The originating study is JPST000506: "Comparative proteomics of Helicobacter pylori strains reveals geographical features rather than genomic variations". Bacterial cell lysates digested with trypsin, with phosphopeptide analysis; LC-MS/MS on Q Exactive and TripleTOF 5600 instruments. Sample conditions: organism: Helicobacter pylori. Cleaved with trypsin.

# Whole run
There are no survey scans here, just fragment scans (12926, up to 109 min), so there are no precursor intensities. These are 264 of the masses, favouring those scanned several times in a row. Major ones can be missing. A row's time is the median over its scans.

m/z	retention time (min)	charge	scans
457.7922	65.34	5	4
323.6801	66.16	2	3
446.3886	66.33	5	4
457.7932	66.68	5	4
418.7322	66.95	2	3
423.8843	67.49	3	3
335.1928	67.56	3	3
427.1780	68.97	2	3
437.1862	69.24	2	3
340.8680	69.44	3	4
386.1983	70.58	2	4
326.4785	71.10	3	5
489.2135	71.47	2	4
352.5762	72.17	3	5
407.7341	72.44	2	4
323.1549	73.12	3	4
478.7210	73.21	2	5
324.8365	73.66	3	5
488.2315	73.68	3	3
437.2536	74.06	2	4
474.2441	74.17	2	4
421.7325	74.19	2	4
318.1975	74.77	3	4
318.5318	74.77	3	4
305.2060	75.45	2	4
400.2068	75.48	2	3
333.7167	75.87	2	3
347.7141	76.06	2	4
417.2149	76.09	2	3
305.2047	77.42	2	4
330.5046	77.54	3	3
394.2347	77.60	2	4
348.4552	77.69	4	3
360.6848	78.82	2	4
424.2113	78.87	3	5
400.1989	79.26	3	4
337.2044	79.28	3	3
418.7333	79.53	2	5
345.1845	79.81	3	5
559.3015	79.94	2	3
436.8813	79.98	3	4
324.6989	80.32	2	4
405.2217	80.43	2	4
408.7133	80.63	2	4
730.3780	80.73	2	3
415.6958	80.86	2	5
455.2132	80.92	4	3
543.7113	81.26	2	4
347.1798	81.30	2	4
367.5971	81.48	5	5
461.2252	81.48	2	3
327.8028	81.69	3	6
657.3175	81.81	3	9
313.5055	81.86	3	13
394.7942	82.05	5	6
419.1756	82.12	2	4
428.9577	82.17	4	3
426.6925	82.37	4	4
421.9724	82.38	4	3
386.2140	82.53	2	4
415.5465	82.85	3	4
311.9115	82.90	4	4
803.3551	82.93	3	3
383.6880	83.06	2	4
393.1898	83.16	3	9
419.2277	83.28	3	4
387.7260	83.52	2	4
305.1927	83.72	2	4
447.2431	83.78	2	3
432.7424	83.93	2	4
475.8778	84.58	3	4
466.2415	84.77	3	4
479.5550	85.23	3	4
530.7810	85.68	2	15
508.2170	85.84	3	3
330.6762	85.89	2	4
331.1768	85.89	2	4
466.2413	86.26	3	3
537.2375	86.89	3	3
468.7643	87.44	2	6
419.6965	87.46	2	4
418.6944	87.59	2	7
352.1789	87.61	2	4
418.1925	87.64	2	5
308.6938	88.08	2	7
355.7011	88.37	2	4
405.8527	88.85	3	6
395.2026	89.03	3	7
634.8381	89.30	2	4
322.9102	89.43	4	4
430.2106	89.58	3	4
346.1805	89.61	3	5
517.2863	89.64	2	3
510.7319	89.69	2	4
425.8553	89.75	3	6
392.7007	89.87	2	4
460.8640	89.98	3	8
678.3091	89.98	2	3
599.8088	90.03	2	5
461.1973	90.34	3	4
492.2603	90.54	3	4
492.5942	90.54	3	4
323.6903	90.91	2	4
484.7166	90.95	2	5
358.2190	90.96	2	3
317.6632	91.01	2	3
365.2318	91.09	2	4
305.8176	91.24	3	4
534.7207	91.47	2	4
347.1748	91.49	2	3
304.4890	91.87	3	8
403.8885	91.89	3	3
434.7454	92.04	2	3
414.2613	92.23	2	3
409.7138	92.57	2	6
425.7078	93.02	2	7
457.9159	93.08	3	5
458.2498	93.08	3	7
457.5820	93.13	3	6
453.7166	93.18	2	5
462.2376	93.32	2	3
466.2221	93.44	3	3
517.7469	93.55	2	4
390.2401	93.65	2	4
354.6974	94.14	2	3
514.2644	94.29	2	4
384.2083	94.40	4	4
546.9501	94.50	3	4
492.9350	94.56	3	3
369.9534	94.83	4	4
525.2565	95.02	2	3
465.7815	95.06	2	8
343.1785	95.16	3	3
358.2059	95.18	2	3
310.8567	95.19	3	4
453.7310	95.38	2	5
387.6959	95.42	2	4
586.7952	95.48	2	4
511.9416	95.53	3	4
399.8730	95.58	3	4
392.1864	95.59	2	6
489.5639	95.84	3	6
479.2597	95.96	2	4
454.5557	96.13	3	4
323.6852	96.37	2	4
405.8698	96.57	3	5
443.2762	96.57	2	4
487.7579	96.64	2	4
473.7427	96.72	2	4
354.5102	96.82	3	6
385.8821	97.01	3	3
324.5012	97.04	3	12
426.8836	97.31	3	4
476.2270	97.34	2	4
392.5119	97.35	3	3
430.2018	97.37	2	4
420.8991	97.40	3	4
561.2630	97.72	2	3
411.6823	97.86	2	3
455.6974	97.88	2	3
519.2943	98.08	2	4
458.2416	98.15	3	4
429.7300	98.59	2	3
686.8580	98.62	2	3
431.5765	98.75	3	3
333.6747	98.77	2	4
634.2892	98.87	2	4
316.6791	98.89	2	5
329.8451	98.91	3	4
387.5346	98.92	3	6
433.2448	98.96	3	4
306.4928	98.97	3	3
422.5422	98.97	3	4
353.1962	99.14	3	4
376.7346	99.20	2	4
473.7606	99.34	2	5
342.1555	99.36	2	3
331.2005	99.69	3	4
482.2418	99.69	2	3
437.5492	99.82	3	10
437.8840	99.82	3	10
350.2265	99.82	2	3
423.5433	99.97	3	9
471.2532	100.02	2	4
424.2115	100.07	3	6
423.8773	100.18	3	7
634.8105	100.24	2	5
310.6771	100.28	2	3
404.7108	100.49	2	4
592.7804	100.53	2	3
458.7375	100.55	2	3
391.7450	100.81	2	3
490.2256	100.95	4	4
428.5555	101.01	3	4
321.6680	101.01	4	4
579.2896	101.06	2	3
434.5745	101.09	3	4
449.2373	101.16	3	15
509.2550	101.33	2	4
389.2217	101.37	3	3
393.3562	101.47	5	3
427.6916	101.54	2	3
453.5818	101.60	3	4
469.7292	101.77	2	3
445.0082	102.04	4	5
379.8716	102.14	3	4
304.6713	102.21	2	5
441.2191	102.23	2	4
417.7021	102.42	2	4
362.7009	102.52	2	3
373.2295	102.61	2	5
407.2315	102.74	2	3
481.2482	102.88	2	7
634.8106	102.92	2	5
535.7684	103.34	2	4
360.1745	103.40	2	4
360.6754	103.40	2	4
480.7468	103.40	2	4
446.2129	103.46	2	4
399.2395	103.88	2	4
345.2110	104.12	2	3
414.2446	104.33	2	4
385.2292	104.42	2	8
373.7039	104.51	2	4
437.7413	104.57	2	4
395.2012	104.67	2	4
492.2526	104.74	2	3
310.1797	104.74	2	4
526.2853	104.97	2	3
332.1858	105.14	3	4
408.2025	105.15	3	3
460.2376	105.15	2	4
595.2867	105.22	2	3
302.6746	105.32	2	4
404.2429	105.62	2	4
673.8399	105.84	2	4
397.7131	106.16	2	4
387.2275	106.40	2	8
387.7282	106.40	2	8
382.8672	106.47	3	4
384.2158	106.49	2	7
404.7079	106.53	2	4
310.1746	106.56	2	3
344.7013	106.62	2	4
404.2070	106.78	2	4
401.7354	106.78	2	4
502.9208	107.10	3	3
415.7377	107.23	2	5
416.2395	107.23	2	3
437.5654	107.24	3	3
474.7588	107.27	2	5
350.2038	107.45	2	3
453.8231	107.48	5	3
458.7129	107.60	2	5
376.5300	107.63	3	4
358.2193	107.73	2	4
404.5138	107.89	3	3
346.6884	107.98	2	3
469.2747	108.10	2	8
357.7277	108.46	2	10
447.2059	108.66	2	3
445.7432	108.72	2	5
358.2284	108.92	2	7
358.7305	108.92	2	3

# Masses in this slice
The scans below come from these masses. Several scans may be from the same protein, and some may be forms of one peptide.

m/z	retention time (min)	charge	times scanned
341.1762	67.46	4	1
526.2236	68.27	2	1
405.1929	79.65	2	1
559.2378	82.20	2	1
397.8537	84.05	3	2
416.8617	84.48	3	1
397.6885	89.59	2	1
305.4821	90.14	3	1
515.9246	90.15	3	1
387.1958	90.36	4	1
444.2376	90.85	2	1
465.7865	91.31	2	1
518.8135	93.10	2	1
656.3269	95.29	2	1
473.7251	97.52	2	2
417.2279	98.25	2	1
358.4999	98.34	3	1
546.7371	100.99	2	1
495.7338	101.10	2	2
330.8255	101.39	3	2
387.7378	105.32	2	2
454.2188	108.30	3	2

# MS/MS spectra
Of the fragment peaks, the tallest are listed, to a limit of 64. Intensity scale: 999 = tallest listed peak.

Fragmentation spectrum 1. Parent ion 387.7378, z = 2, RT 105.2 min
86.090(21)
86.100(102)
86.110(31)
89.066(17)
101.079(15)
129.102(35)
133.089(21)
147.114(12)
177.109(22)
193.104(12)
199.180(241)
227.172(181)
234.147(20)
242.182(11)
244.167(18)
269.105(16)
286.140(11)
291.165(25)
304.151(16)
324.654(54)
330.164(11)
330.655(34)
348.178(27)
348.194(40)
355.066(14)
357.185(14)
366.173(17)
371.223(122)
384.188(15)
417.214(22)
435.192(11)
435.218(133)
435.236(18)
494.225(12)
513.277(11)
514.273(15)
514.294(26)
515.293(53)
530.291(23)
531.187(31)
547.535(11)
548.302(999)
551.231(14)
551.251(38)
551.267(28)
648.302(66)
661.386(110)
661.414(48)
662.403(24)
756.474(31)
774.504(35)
Best match: IIISGGSK, probability 99%
Interpreted peaks:
| m/z | ion |
|---|---|
| 548.30 | y6+ |
| 199.18 | a2+ |
| 227.17 | b2+ |
| 435.22 | y5+ |
| 661.39 | y7+ |
| 348.19 | y4+ |
| 129.10 | y1-H2O+ |
| 291.17 | y3+ |
| 530.29 | y6-H2O+ |
| 417.21 | y5-H2O+ |
| 234.15 | y2+ |
| 147.11 | y1+ |

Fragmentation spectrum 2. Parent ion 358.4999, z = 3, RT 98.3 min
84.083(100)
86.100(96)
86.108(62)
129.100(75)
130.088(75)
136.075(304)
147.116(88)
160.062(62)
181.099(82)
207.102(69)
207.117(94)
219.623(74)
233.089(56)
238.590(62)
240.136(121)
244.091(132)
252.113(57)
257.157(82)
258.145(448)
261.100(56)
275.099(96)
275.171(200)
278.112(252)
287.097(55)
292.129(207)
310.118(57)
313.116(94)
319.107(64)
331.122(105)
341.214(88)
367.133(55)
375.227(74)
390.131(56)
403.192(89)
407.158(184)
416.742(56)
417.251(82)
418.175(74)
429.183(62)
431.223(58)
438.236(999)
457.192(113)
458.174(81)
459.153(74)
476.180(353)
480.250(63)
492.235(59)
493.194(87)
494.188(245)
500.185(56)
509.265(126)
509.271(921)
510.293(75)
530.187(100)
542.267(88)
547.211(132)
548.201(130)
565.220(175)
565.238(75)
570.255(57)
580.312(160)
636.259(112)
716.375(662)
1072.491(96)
Best match: YNESAAYQK, probability 99%
Interpreted peaks:
| m/z | ion |
|---|---|
| 438.24 | y3+ |
| 509.27 | y4+ |
| 258.15 | y2-NH3+ |
| 476.18 | b4-H2O+ |
| 136.08 | immonium Y |
| 278.11 | b2+ |
| 494.19 | b4+ |
| 292.13 | int YQ |
| 275.17 | y2+ |
| 407.16 | b3+ |
| 565.22 | b5+ |
| 580.31 | y5+ |
| 244.09 | int NE |
| 547.21 | b5-H2O+ |
| 548.20 | b5-NH3+ |
| 636.26 | b6+ |
| 130.09 | y1-NH3+ |
| 219.62 | y3++ |
| 390.13 | b3-NH3+ |

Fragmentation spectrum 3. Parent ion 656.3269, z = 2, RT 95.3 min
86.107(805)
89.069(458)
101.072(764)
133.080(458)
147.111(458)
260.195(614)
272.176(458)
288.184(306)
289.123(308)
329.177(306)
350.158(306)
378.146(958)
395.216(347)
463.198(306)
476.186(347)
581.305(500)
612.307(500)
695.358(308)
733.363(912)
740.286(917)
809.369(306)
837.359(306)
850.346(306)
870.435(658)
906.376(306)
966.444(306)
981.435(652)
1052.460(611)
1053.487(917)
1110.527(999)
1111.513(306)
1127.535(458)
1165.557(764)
Best match: ALQEHEESQIK, probability 98%
Interpreted peaks:
| m/z | ion |
|---|---|
| 1110.53 | y9-NH3+ |
| 733.36 | y6+ |
| 101.07 | immonium Q |
| 1165.56 | b10+ |
| 870.44 | y7+ |
| 260.20 | y2+ |
| 1052.46 | b9+ |
| 612.31 | y10-NH3++ |
| 147.11 | y1+ |
| 1127.54 | y9+ |
| 809.37 | a7+ |
| 837.36 | b7+ |
| 906.38 | b8-H2O+ |

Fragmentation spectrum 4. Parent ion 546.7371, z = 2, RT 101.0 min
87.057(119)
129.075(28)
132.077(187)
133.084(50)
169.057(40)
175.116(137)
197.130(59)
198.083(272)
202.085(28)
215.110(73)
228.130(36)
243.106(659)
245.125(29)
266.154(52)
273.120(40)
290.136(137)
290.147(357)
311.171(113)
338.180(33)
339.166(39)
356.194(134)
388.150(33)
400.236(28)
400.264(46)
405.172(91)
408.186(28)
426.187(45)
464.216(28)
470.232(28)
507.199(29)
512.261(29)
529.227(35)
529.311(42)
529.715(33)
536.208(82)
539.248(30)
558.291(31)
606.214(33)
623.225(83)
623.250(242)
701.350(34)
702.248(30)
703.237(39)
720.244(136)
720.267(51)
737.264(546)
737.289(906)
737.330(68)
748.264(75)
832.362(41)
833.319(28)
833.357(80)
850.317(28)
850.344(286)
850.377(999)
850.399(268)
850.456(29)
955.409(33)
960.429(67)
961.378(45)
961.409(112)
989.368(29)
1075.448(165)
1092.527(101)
Best match: (+57.02)-GQINSMDDR, probability 70%; another sequence or form, probability 30%
Interpreted peaks:
| m/z | ion |
|---|---|
| 850.38 | y7+ |
| 737.29 | y6+ |
| 243.11 | b2+ |
| 290.15 | y2+ |
| 623.25 | y5+ |
| 175.12 | y1+ |
| 356.19 | b3+ |
| 87.06 | a1+ |
| 961.41 | y8-NH3+ |
| 405.17 | y3+ |
| 536.21 | y4+ |
| 833.36 | y7-NH3+ |
| 215.11 | a2+ |
| 960.43 | y8-H2O+ |
| 720.27 | y6-NH3+ |
| 832.36 | y7-H2O+ |
| 273.12 | y2-NH3+ |
| 339.17 | b3-NH3+ |
| 338.18 | b3-H2O+ |
| 388.15 | y3-NH3+ |
| 606.21 | y5-NH3+ |
| 539.25 | b5-H2O+ |
| 470.23 | b4+ |

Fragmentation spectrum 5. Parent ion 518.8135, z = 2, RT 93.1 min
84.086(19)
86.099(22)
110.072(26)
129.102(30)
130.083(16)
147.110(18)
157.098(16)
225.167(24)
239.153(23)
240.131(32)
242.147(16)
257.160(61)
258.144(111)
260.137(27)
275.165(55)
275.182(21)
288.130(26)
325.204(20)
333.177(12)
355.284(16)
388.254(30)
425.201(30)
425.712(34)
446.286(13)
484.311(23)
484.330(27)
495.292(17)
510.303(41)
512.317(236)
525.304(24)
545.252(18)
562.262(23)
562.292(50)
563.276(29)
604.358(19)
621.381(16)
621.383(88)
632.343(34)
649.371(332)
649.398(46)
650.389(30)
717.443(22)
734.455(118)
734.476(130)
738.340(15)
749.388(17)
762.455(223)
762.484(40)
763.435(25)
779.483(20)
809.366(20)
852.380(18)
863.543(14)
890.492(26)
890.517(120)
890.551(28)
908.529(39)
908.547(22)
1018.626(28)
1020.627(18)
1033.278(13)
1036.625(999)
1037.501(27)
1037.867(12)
Best match: RILEHIQK, probability 95%
Interpreted peaks:
| m/z | ion |
|---|---|
| 1036.63 | parent+ |
| 649.37 | b5+ |
| 512.32 | b4+ |
| 762.46 | b6+ |
| 890.52 | b7+ |
| 258.14 | y2-NH3+ |
| 257.16 | y2-H2O+ |
| 510.30 | parent-NH3++ |
| 632.34 | b5-NH3+ |
| 388.25 | y3+ |
| 129.10 | y1-H2O+ |
| 110.07 | immonium H |
| 495.29 | b4-NH3+ |
| 621.38 | a5+ |

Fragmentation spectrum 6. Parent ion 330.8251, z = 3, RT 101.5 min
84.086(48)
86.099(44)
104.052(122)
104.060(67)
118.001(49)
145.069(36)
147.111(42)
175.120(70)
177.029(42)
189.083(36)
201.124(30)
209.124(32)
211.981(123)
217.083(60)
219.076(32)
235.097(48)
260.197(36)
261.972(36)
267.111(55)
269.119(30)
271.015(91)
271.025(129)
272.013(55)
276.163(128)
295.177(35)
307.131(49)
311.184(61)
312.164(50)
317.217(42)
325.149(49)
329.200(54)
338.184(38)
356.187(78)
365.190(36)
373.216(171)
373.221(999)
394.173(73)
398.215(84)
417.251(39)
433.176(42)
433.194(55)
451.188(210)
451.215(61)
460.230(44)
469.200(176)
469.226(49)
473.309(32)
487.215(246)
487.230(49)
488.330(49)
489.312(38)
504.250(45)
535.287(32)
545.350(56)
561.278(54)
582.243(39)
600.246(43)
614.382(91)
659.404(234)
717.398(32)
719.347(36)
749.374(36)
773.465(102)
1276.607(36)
Best match: SGPSTGMPTR, probability 98%
Interpreted peaks:
| m/z | ion |
|---|---|
| 373.22 | y3+ |
| 487.22 | b6+ |
| 469.20 | b6-H2O+ |
| 276.16 | y2+ |
| 104.05 | immonium M |
| 356.19 | y3-NH3+ |
| 175.12 | y1+ |
| 561.28 | y5+ |
| 487.23 | y4-NH3+ |
| 325.15 | parent-NH3+++ |
| 600.25 | b7-H2O+ |
| 749.37 | y7+ |

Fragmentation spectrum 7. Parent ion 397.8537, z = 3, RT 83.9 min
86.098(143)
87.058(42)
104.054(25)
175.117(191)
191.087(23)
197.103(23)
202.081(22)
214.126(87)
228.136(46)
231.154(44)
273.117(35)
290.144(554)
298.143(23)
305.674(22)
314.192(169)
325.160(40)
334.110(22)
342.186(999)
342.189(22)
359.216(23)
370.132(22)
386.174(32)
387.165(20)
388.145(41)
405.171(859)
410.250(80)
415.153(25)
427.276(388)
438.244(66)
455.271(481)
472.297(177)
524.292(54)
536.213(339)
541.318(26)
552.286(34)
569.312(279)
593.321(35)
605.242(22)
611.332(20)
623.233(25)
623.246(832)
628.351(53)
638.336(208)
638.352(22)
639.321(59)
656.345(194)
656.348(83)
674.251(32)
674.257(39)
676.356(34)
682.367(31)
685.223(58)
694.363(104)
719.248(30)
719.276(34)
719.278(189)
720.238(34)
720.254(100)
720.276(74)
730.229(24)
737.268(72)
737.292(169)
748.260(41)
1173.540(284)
Best match: RGQINSMDDR, probability 99%
Interpreted peaks:
| m/z | ion |
|---|---|
| 405.17 | y3+ |
| 623.25 | y5+ |
| 290.14 | y2+ |
| 455.27 | b4+ |
| 427.28 | a4+ |
| 536.21 | y4+ |
| 569.31 | b5+ |
| 638.34 | b6-H2O+ |
| 175.12 | y1+ |
| 719.28 | y6-H2O+ |
| 737.29 | y6+ |
| 314.19 | a3+ |
| 86.10 | immonium L/I |
| 720.25 | y6-NH3+ |
| 214.13 | b2+ |
| 656.35 | b6+ |
| 720.28 | y6-H2O+ isotope |
| 438.24 | b4-NH3+ |
| 639.32 | b6-NH3+ |
| 628.35 | a6+ |
| 228.14 | b4++ |
| 388.15 | y3-NH3+ |
| 325.16 | b3-NH3+ |
| 273.12 | y2-NH3+ |
| 552.29 | b5-NH3+ |
| 541.32 | a5+ |
| 104.05 | immonium M |
| 197.10 | b2-NH3+ |
| 202.08 | int NS |
| 342.19 | b3+ |
| 605.24 | y5-H2O+ |
| 387.17 | y3-H2O+ |

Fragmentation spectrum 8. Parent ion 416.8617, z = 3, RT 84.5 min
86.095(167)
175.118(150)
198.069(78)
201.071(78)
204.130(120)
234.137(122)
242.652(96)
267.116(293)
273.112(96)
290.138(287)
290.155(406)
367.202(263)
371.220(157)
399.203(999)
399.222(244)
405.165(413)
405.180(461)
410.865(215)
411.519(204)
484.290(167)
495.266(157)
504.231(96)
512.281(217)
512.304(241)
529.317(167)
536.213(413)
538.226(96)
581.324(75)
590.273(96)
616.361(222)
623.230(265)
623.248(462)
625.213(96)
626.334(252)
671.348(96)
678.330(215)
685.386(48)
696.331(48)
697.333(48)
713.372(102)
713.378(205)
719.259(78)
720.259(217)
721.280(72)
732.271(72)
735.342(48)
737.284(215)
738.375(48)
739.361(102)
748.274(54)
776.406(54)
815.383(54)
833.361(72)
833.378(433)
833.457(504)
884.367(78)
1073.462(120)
Compared with scan 7, this peptide measures about 57.02 Da heavier. The peaks in common include that scan's y1+, y3+, y4+, y5+ and y6+. Moved by the same mass: scan 7's b3+ to 399.20, b5+ to 626.33, b6+ to 713.37.
Best match: (+57.02)-RGQINSMDDR, probability 65%; another sequence or form, probability 35%
Interpreted peaks:
| m/z | ion |
|---|---|
| 399.20 | b3+ |
| 623.25 | y5+ |
| 405.18 | y3+ |
| 536.21 | y4+ |
| 626.33 | b5+ |
| 720.26 | y6-NH3+ |
| 410.87 | parent-H2O+++ |
| 737.28 | y6+ |
| 86.10 | immonium L/I |
| 371.22 | a3+ |
| 495.27 | b4-NH3+ |
| 175.12 | y1+ |
| 713.37 | b6+ |
| 833.36 | y7-NH3+ |
| 696.33 | b6-NH3+ |

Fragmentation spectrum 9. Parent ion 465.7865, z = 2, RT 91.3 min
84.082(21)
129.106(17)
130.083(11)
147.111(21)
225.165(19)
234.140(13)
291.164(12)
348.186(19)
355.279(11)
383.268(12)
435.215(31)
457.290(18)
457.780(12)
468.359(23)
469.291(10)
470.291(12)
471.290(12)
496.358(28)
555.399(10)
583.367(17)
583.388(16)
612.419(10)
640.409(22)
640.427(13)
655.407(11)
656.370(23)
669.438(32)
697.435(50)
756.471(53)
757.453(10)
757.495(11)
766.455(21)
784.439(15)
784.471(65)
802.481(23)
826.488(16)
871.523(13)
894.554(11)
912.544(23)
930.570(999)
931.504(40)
Relative to scan 1, this peptide measures about 156.10 Da heavier. Recurring here: that scan's y1+, y2+, y3+, y4+ and y5+. Moved by the same mass: that scan's b2+ to 383.27 (b3+ here).
Best match: RIIISGGSK, probability 99%
Interpreted peaks:
| m/z | ion |
|---|---|
| 930.57 | parent+ |
| 784.47 | b8+ |
| 756.47 | y8-H2O+ |
| 697.44 | b7+ |
| 669.44 | a7+ |
| 435.22 | y5+ |
| 496.36 | b4+ |
| 468.36 | a4+ |
| 640.41 | b6+ |
| 147.11 | y1+ |
| 766.46 | b8-H2O+ |
| 348.19 | y4+ |
| 583.39 | b5+ |
| 234.14 | y2+ |
| 291.16 | y3+ |
| 383.27 | b3+ |
| 130.08 | y1-NH3+ |
| 355.28 | a3+ |
| 612.42 | a6+ |
| 757.45 | y8-NH3+ |

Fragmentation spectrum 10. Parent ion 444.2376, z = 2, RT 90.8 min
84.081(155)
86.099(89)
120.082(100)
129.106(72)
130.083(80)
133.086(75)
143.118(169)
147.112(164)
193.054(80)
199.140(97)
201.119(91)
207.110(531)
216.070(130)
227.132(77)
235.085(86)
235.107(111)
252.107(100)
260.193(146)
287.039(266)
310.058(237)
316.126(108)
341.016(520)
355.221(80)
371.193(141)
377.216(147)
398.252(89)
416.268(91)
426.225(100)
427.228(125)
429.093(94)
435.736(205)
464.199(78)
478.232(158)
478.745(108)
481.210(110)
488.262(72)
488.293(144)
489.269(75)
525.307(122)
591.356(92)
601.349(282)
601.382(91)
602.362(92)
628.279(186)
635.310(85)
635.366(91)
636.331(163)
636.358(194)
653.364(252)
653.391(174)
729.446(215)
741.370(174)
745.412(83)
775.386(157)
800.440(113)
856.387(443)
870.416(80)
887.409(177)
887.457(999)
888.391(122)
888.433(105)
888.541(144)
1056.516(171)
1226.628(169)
Best match: SFQQHLK, probability 65%; another sequence or form, probability 35%
Interpreted peaks:
| m/z | ion |
|---|---|
| 207.11 | a2+ |
| 653.36 | y5+ |
| 636.36 | y5-NH3+ |
| 628.28 | b5+ |
| 741.37 | b6+ |
| 147.11 | y1+ |
| 84.08 | immonium K-NH3 |
| 260.19 | y2+ |
| 371.19 | b6++ |
| 525.31 | y4+ |
| 800.44 | y6+ |
| 235.11 | b2+ |
| 120.08 | immonium F |
| 86.10 | immonium L/I |

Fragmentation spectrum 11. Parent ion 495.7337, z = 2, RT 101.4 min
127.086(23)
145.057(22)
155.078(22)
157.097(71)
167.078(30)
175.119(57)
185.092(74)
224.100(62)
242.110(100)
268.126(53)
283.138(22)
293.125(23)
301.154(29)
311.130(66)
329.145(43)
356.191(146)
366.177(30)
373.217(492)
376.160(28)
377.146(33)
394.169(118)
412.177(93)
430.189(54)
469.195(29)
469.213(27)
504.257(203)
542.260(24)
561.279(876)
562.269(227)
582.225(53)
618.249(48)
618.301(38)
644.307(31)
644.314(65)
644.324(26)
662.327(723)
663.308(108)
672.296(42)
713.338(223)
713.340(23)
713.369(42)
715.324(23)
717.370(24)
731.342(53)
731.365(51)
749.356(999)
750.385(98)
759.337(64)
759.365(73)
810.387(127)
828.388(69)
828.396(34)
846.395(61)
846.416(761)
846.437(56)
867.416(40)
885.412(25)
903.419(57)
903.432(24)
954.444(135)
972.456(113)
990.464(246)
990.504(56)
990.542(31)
The same neutral mass as scan 6, in a different charge state and at about the same time. Shared peaks include scan 6's y1+, y3+, y5+ and y7+.
Best match: SGPSTGMPTR, probability 99%
Interpreted peaks:
| m/z | ion |
|---|---|
| 749.36 | y7+ |
| 561.28 | y5+ |
| 846.42 | y8+ |
| 662.33 | y6+ |
| 373.22 | y3+ |
| 990.46 | parent+ |
| 504.26 | y4+ |
| 356.19 | y3-NH3+ |
| 242.11 | b3+ |
| 412.18 | b5-H2O+ |
| 185.09 | int PS |
| 157.10 | int PS-CO |
| 311.13 | b4-H2O+ |
| 644.31 | y6-H2O+ |
| 224.10 | b3-H2O+ |
| 175.12 | y1+ |
| 430.19 | b5+ |
| 731.34 | y7-H2O+ |
| 618.25 | b7+ |
| 329.15 | b4+ |
| 828.40 | y8-H2O+ |
| 377.15 | int STGM |
| 366.18 | y7-H2O++ |
| 885.41 | y9-H2O+ |
| 903.43 | y9+ |

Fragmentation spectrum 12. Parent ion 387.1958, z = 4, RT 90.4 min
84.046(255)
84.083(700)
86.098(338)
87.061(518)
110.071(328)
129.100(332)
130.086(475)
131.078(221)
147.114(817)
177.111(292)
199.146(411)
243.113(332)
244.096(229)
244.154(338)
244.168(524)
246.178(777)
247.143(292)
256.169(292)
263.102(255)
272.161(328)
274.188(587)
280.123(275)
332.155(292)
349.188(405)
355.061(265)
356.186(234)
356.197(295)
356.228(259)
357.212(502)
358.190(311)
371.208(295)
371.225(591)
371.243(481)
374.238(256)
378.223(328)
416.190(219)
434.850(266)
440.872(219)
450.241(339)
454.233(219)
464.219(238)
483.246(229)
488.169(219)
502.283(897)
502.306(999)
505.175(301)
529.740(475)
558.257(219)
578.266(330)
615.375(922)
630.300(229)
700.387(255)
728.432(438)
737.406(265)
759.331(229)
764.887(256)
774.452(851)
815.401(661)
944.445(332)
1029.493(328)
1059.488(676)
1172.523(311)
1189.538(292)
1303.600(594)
Best match: (+57.02)-KYTIHDENNQVK, probability 70%; another sequence or form, probability 30%
Interpreted peaks:
| m/z | ion |
|---|---|
| 147.11 | y1+ |
| 246.18 | y2+ |
| 815.40 | b6+ |
| 357.21 | y3-NH3+ |
| 130.09 | y1-NH3+ |
| 529.74 | b8++ |
| 349.19 | b2+ |
| 450.24 | b3+ |
| 86.10 | immonium L/I |
| 944.45 | b7+ |
| 578.27 | b9-NH3++ |
| 110.07 | immonium H |
| 1172.52 | b9+ |
| 332.16 | b2-NH3+ |
| 356.23 | y3-H2O+ |
| 374.24 | y3+ |
| 700.39 | b5+ |
| 464.22 | b7-NH3++ |

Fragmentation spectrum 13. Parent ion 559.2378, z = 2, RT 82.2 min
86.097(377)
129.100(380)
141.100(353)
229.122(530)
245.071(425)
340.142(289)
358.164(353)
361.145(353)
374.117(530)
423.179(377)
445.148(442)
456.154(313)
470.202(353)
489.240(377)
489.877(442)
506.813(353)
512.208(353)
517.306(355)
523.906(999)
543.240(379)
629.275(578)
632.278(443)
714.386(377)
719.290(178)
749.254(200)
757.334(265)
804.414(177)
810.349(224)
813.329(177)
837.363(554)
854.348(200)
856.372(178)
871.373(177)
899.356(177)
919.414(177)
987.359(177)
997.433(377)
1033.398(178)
Best match: LDEEAAQNNN, probability 99%
Interpreted peaks:
| m/z | ion |
|---|---|
| 629.28 | b6+ |
| 229.12 | b2+ |
| 374.12 | int DEE |
| 86.10 | immonium L/I |
| 358.16 | b3+ |
| 361.15 | y3+ |
| 757.33 | b7+ |
| 854.35 | b8-NH3+ |
| 871.37 | b8+ |
| 987.36 | y9-NH3+ |

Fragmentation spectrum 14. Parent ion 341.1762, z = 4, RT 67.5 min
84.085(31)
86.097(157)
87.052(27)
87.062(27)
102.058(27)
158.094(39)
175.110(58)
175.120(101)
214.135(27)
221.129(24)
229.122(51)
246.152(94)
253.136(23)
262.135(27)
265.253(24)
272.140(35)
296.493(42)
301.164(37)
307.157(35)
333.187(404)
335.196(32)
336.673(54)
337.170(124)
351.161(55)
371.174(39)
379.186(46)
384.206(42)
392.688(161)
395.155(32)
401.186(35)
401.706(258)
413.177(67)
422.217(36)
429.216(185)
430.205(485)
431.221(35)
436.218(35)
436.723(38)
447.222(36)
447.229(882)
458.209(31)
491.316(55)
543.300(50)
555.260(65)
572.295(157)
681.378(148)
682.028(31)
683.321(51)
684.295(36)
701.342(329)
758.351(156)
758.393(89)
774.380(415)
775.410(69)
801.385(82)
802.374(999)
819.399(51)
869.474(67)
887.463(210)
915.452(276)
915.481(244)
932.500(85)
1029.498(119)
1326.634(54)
Best match: RGSRDETINSAR, probability 99%
Interpreted peaks:
| m/z | ion |
|---|---|
| 802.37 | b7+ |
| 447.23 | y4+ |
| 430.21 | y4-NH3+ |
| 774.38 | a7+ |
| 333.19 | y3+ |
| 701.34 | b6+ |
| 915.45 | b8+ |
| 887.46 | a8+ |
| 429.22 | y4-H2O+ |
| 392.69 | b7-H2O++ |
| 86.10 | immonium L/I |
| 572.30 | b5+ |
| 1029.50 | b9+ |
| 175.12 | y1+ |
| 246.15 | y2+ |
| 555.26 | b5-NH3+ |
| 336.67 | parent-H2O++++ |
| 683.32 | b6-H2O+ |
| 158.09 | y1-NH3+ |
| 301.16 | b3+ |
| 684.30 | b6-NH3+ |

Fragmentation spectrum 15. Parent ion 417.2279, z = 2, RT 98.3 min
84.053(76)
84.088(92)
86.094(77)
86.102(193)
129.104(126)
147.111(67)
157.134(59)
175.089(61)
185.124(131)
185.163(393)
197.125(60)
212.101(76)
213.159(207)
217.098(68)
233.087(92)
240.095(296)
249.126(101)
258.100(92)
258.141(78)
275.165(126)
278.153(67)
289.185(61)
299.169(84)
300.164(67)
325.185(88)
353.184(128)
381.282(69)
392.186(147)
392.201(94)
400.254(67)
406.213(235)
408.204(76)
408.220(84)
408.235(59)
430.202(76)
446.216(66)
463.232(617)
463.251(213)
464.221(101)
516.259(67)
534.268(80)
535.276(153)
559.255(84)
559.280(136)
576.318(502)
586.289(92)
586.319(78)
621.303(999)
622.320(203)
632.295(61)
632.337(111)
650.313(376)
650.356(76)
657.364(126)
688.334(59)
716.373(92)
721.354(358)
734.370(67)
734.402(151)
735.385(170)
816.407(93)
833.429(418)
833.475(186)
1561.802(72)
Best match: VLSQMGAK, probability 98%
Interpreted peaks:
| m/z | ion |
|---|---|
| 621.30 | y6+ |
| 185.16 | a2+ |
| 406.21 | y4+ |
| 213.16 | b2+ |
| 559.28 | b5+ |
| 716.37 | y7-H2O+ |
| 408.22 | parent-H2O++ |
| 534.27 | y5+ |
| 258.14 | y3-NH3+ |
| 86.09 | immonium L/I |
| 147.11 | y1+ |

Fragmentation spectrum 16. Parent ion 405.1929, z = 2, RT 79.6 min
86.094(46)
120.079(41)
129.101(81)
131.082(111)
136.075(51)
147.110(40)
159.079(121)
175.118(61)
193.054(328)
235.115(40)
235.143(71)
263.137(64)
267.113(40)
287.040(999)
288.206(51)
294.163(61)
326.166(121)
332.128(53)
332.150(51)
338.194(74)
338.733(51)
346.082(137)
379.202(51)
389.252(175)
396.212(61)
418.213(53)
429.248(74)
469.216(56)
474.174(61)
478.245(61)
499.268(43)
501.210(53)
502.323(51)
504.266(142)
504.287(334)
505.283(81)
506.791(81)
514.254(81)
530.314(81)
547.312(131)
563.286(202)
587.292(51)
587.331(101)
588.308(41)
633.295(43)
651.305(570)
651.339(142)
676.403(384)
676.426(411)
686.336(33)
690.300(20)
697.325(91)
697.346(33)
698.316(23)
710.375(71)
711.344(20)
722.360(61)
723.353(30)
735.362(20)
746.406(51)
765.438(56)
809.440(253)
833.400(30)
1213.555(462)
Best match: SAM(+15.99)DTLR, probability 99%
Interpreted peaks:
| m/z | ion |
|---|---|
| 651.31 | y5+ |
| 504.29 | y4+ |
| 389.25 | y3+ |
| 159.08 | b2+ |
| 326.17 | y5++ |
| 131.08 | a2+ |
| 175.12 | y1+ |
| 294.16 | y5-CH4SO++ |
| 722.36 | y6+ |
| 288.21 | y2+ |
| 86.09 | immonium L/I |
| 633.30 | y5-H2O+ |

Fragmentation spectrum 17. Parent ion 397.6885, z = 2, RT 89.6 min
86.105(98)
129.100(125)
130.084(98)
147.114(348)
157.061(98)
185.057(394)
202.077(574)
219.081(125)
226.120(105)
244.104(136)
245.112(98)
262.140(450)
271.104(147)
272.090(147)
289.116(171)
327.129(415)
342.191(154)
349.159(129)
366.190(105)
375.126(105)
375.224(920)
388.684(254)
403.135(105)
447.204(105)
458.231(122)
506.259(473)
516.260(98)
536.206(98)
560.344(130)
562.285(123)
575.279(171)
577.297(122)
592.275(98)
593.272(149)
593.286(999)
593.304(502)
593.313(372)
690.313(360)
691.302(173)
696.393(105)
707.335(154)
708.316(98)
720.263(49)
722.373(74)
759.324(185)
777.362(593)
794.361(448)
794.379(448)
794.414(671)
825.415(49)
Best match: SNSMLDK, probability 99%
Interpreted peaks:
| m/z | ion |
|---|---|
| 375.22 | y3+ |
| 593.30 | y5+ |
| 506.26 | y4+ |
| 262.14 | y2+ |
| 185.06 | b2-NH3+ |
| 690.31 | y6-NH3+ |
| 147.11 | y1+ |
| 388.68 | parent-H2O++ |
| 289.12 | b3+ |
| 575.28 | y5-H2O+ |
| 707.34 | y6+ |
| 271.10 | b3-H2O+ |
| 272.09 | b3-NH3+ |
| 403.14 | b4-NH3+ |
| 130.08 | y1-NH3+ |
| 245.11 | y2-NH3+ |

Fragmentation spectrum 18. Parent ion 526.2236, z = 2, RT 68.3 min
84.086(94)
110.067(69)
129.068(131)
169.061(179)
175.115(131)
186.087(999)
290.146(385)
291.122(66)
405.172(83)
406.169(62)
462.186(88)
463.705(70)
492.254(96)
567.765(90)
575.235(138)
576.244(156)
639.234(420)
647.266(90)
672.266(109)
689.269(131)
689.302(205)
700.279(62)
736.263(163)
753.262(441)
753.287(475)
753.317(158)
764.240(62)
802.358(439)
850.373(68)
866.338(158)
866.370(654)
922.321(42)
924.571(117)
Best match: GQINSM(+15.99)DDR, probability 99%
Interpreted peaks:
| m/z | ion |
|---|---|
| 186.09 | b2+ |
| 866.37 | y7+ |
| 753.29 | y6+ |
| 639.23 | y5+ |
| 290.15 | y2+ |
| 169.06 | b2-NH3+ |
| 736.26 | y6-NH3+ |
| 405.17 | y3+ |

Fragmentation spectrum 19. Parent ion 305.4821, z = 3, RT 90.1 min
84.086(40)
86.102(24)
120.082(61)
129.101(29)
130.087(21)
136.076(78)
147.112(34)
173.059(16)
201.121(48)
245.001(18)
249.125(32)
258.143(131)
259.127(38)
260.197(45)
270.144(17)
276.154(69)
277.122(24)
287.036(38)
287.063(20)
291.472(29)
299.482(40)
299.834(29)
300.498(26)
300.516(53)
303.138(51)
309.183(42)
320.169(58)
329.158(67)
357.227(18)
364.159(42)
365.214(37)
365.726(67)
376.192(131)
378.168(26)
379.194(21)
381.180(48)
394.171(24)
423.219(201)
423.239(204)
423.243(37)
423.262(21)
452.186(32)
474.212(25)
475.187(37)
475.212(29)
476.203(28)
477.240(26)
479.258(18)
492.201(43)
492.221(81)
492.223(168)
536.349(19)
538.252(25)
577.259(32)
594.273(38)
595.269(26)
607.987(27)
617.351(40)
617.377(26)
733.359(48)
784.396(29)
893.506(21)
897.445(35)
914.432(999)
Best match: YRGDFEK, probability 99%
Interpreted peaks:
| m/z | ion |
|---|---|
| 914.43 | parent+ |
| 423.22 | y3+ |
| 258.14 | y2-H2O+ |
| 376.19 | y6++ |
| 492.22 | b4+ |
| 136.08 | immonium Y |
| 276.15 | y2+ |
| 329.16 | int RGD |
| 120.08 | immonium F |
| 320.17 | b2+ |
| 303.14 | b2-NH3+ |
| 733.36 | y6-H2O+ |
| 299.48 | parent-H2O+++ |
| 259.13 | y2-NH3+ |
| 475.19 | b4-NH3+ |
| 147.11 | y1+ |
| 577.26 | y5-H2O+ |
| 129.10 | y1-H2O+ |
| 595.27 | y5+ |
| 538.25 | y4+ |
| 474.21 | b4-H2O+ |
| 130.09 | y1-NH3+ |

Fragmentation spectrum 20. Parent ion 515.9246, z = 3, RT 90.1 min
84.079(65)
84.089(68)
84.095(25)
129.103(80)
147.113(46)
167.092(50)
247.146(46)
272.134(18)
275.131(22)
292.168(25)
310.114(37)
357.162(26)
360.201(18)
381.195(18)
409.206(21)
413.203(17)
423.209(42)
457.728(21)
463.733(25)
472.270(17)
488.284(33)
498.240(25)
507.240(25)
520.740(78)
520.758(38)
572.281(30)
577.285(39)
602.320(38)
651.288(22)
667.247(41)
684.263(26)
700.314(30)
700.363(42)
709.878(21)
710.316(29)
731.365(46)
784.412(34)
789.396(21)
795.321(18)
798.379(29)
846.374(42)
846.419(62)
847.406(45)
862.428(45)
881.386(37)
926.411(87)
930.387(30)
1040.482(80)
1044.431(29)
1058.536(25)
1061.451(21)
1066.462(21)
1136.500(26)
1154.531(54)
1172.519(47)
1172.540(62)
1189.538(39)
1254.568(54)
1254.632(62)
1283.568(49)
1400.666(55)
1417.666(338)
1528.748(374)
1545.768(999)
Best match: KYTIH(+57.02)DENNQVK, probability 60%; KYTIHD(+57.02)ENNQVK, probability 15%; another sequence or form, probability 25%
Localization is not certain.
Interpreted peaks (first sequence):
| m/z | ion |
|---|---|
| 1545.77 | parent+ |
| 1417.67 | y11+ |
| 129.10 | y1-H2O+ |
| 1040.48 | y8+ |
| 520.74 | y8++ |
| 1254.63 | y10+ |
| 1172.54 | b9+ |
| 1400.67 | y11-NH3+ |
| 1154.53 | b9-H2O+ |
| 1283.57 | b10-NH3+ |
| 147.11 | y1+ |
| 731.37 | y6+ |
| 577.29 | y9++ |
| 602.32 | y5+ |
| 488.28 | y4+ |
| 572.28 | int YTIH(+57.02) |
| 798.38 | b6-NH3+ |
| 292.17 | b2+ |

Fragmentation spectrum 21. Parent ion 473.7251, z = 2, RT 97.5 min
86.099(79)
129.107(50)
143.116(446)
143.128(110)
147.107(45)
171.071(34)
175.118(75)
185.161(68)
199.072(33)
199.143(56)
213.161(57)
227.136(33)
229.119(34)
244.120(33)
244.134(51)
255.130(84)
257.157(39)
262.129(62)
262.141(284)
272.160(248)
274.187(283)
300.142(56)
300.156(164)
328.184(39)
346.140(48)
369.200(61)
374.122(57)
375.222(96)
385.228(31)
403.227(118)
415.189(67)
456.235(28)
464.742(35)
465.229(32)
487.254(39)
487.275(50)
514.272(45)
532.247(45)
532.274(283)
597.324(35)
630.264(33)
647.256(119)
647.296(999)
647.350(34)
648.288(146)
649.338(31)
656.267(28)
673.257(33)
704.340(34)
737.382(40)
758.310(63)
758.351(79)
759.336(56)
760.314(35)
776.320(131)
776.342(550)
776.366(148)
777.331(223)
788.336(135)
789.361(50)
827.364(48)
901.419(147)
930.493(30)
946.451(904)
Best match: (+57.02)-LEDEEVR, probability 85%; another sequence or form, probability 15%
Interpreted peaks:
| m/z | ion |
|---|---|
| 647.30 | y5+ |
| 946.45 | parent+ |
| 776.34 | y6+ |
| 143.12 | a1+ |
| 274.19 | y2+ |
| 532.27 | y4+ |
| 272.16 | a2+ |
| 300.16 | b2+ |
| 403.23 | y3+ |
| 86.10 | immonium L/I |
| 175.12 | y1+ |
| 415.19 | b3+ |
| 374.12 | int EDE |
| 514.27 | y4-H2O+ |
| 257.16 | y2-NH3+ |
| 229.12 | int EV |
| 630.26 | y5-NH3+ |
| 673.26 | b5+ |

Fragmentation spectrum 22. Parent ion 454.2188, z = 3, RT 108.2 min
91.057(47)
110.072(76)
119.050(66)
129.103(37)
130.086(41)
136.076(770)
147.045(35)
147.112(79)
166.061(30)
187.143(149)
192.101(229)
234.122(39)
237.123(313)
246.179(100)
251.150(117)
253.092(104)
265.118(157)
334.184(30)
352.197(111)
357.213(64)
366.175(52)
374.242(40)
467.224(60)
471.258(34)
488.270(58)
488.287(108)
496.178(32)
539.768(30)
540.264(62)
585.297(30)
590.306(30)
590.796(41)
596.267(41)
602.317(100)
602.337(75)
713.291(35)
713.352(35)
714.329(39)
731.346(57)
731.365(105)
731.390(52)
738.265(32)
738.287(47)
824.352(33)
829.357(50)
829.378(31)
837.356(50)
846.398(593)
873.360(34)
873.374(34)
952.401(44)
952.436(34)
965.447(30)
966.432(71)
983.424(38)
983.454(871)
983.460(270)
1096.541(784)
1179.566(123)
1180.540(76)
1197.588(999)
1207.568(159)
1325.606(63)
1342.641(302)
Best match: YTIHDENNQVK, probability 90%; YTIHDQDNQVK, probability 5%
The evidence is split between these peptides.
Interpreted peaks (first sequence):
| m/z | ion |
|---|---|
| 1197.59 | y10+ |
| 983.45 | y8+ |
| 1096.54 | y9+ |
| 136.08 | immonium Y |
| 846.40 | y7+ |
| 237.12 | a2+ |
| 265.12 | b2+ |
| 1179.57 | y10-H2O+ |
| 251.15 | int IH |
| 352.20 | int TIH |
| 488.29 | y4+ |
| 731.37 | y6+ |
| 253.09 | int HD |
| 602.32 | y5+ |
| 246.18 | y2+ |
| 147.11 | y1+ |
| 110.07 | immonium H |
| 1180.54 | y10-NH3+ |
| 966.43 | y8-NH3+ |
| 357.21 | y3-NH3+ |
| 540.26 | y9-NH3++ |
| 467.22 | int TIHD |
| 366.18 | int IHD |
| 130.09 | y1-NH3+ |
| 374.24 | y3+ |
| 714.33 | y6-NH3+ |
| 129.10 | y1-H2O+ |
| 713.35 | y6-H2O+ |
| 471.26 | y4-NH3+ |
| 873.37 | b7+ |
| 496.18 | int HDEN |
| 829.38 | y7-NH3+ |
| 539.77 | y9-H2O++ |
| 965.45 | y8-H2O+ |
| 585.30 | y5-NH3+ |

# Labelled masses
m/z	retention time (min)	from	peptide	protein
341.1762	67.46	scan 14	RGSRDETINSAR	HP_1488 (or a close relative)
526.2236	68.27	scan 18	GQINSM(+15.99)DDR	fusA
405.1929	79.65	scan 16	SAM(+15.99)DTLR	Iron-sulfur cluster-binding protein (A0A7K1P1Y3)
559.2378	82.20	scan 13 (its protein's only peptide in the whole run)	LDEEAAQNNN	Sec translocon accessory complex subunit YajC (A0A6I4CAT8) (rests on one peptide)
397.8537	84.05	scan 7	RGQINSMDDR	fusA
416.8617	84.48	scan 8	(+57.02)-RGQINSMDDR (uncertain)	fusA, if the peptide is right
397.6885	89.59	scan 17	SNSMLDK	HP_1488 (or a close relative)
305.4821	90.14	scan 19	YRGDFEK	Chaperone protein ClpB (A0A7K1NZS0)
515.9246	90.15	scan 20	KYTIH(+57.02)DENNQVK (uncertain)	rpsQ, if the peptide is right
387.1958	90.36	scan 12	(+57.02)-KYTIHDENNQVK (uncertain)	rpsQ, if the peptide is right
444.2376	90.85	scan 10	SFQQHLK (uncertain)	Catalase-related peroxidase (A0A438PNQ7), if the peptide is right
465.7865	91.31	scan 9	RIIISGGSK	cagE
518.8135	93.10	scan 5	RILEHIQK	frdA
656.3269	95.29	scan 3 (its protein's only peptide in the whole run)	ALQEHEESQIK	Uncharacterized protein (A0AAW8XIB6) (rests on one peptide)
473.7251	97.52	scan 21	(+57.02)-LEDEEVR	frdA
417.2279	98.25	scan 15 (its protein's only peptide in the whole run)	VLSQMGAK	Alanine dehydrogenase 1 (A0AB36KHG9) (rests on one peptide)
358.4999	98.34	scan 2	YNESAAYQK	HP_1488 (or a close relative)
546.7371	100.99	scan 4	(+57.02)-GQINSMDDR (uncertain)	fusA, if the peptide is right
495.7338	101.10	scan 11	SGPSTGMPTR	2-oxoglutarate synthase subunit alpha (A0ABD7CBN9)
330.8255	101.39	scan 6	SGPSTGMPTR	2-oxoglutarate synthase subunit alpha (A0ABD7CBN9)
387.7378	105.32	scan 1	IIISGGSK	cagE
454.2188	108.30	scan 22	YTIHDENNQVK	rpsQ

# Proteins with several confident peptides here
- Scans 1 and 9: 2 peptides of Type IV secretion system protein CagE (cagE, Q48252). These scans cover residues 445-453 of its 983 residues.
- Scans 2, 14 and 17: 3 peptides of 36 kDa antigen (HP_1488, P94851). These scans cover residues 2-8, 105-116 and 162-170 of its 329 residues. Each could also come from a close relative.
- Scans 5 and 21: 2 peptides of Fumarate reductase flavoprotein subunit (frdA, Q9ZMP0). These scans cover residues 307-314 and 680-686 of its 714 residues.
- Scans 7 and 18: 2 peptides of Elongation factor G (fusA, P56002). These scans cover residues 627-636 of its 692 residues. Scans 4 and 8 may belong here too.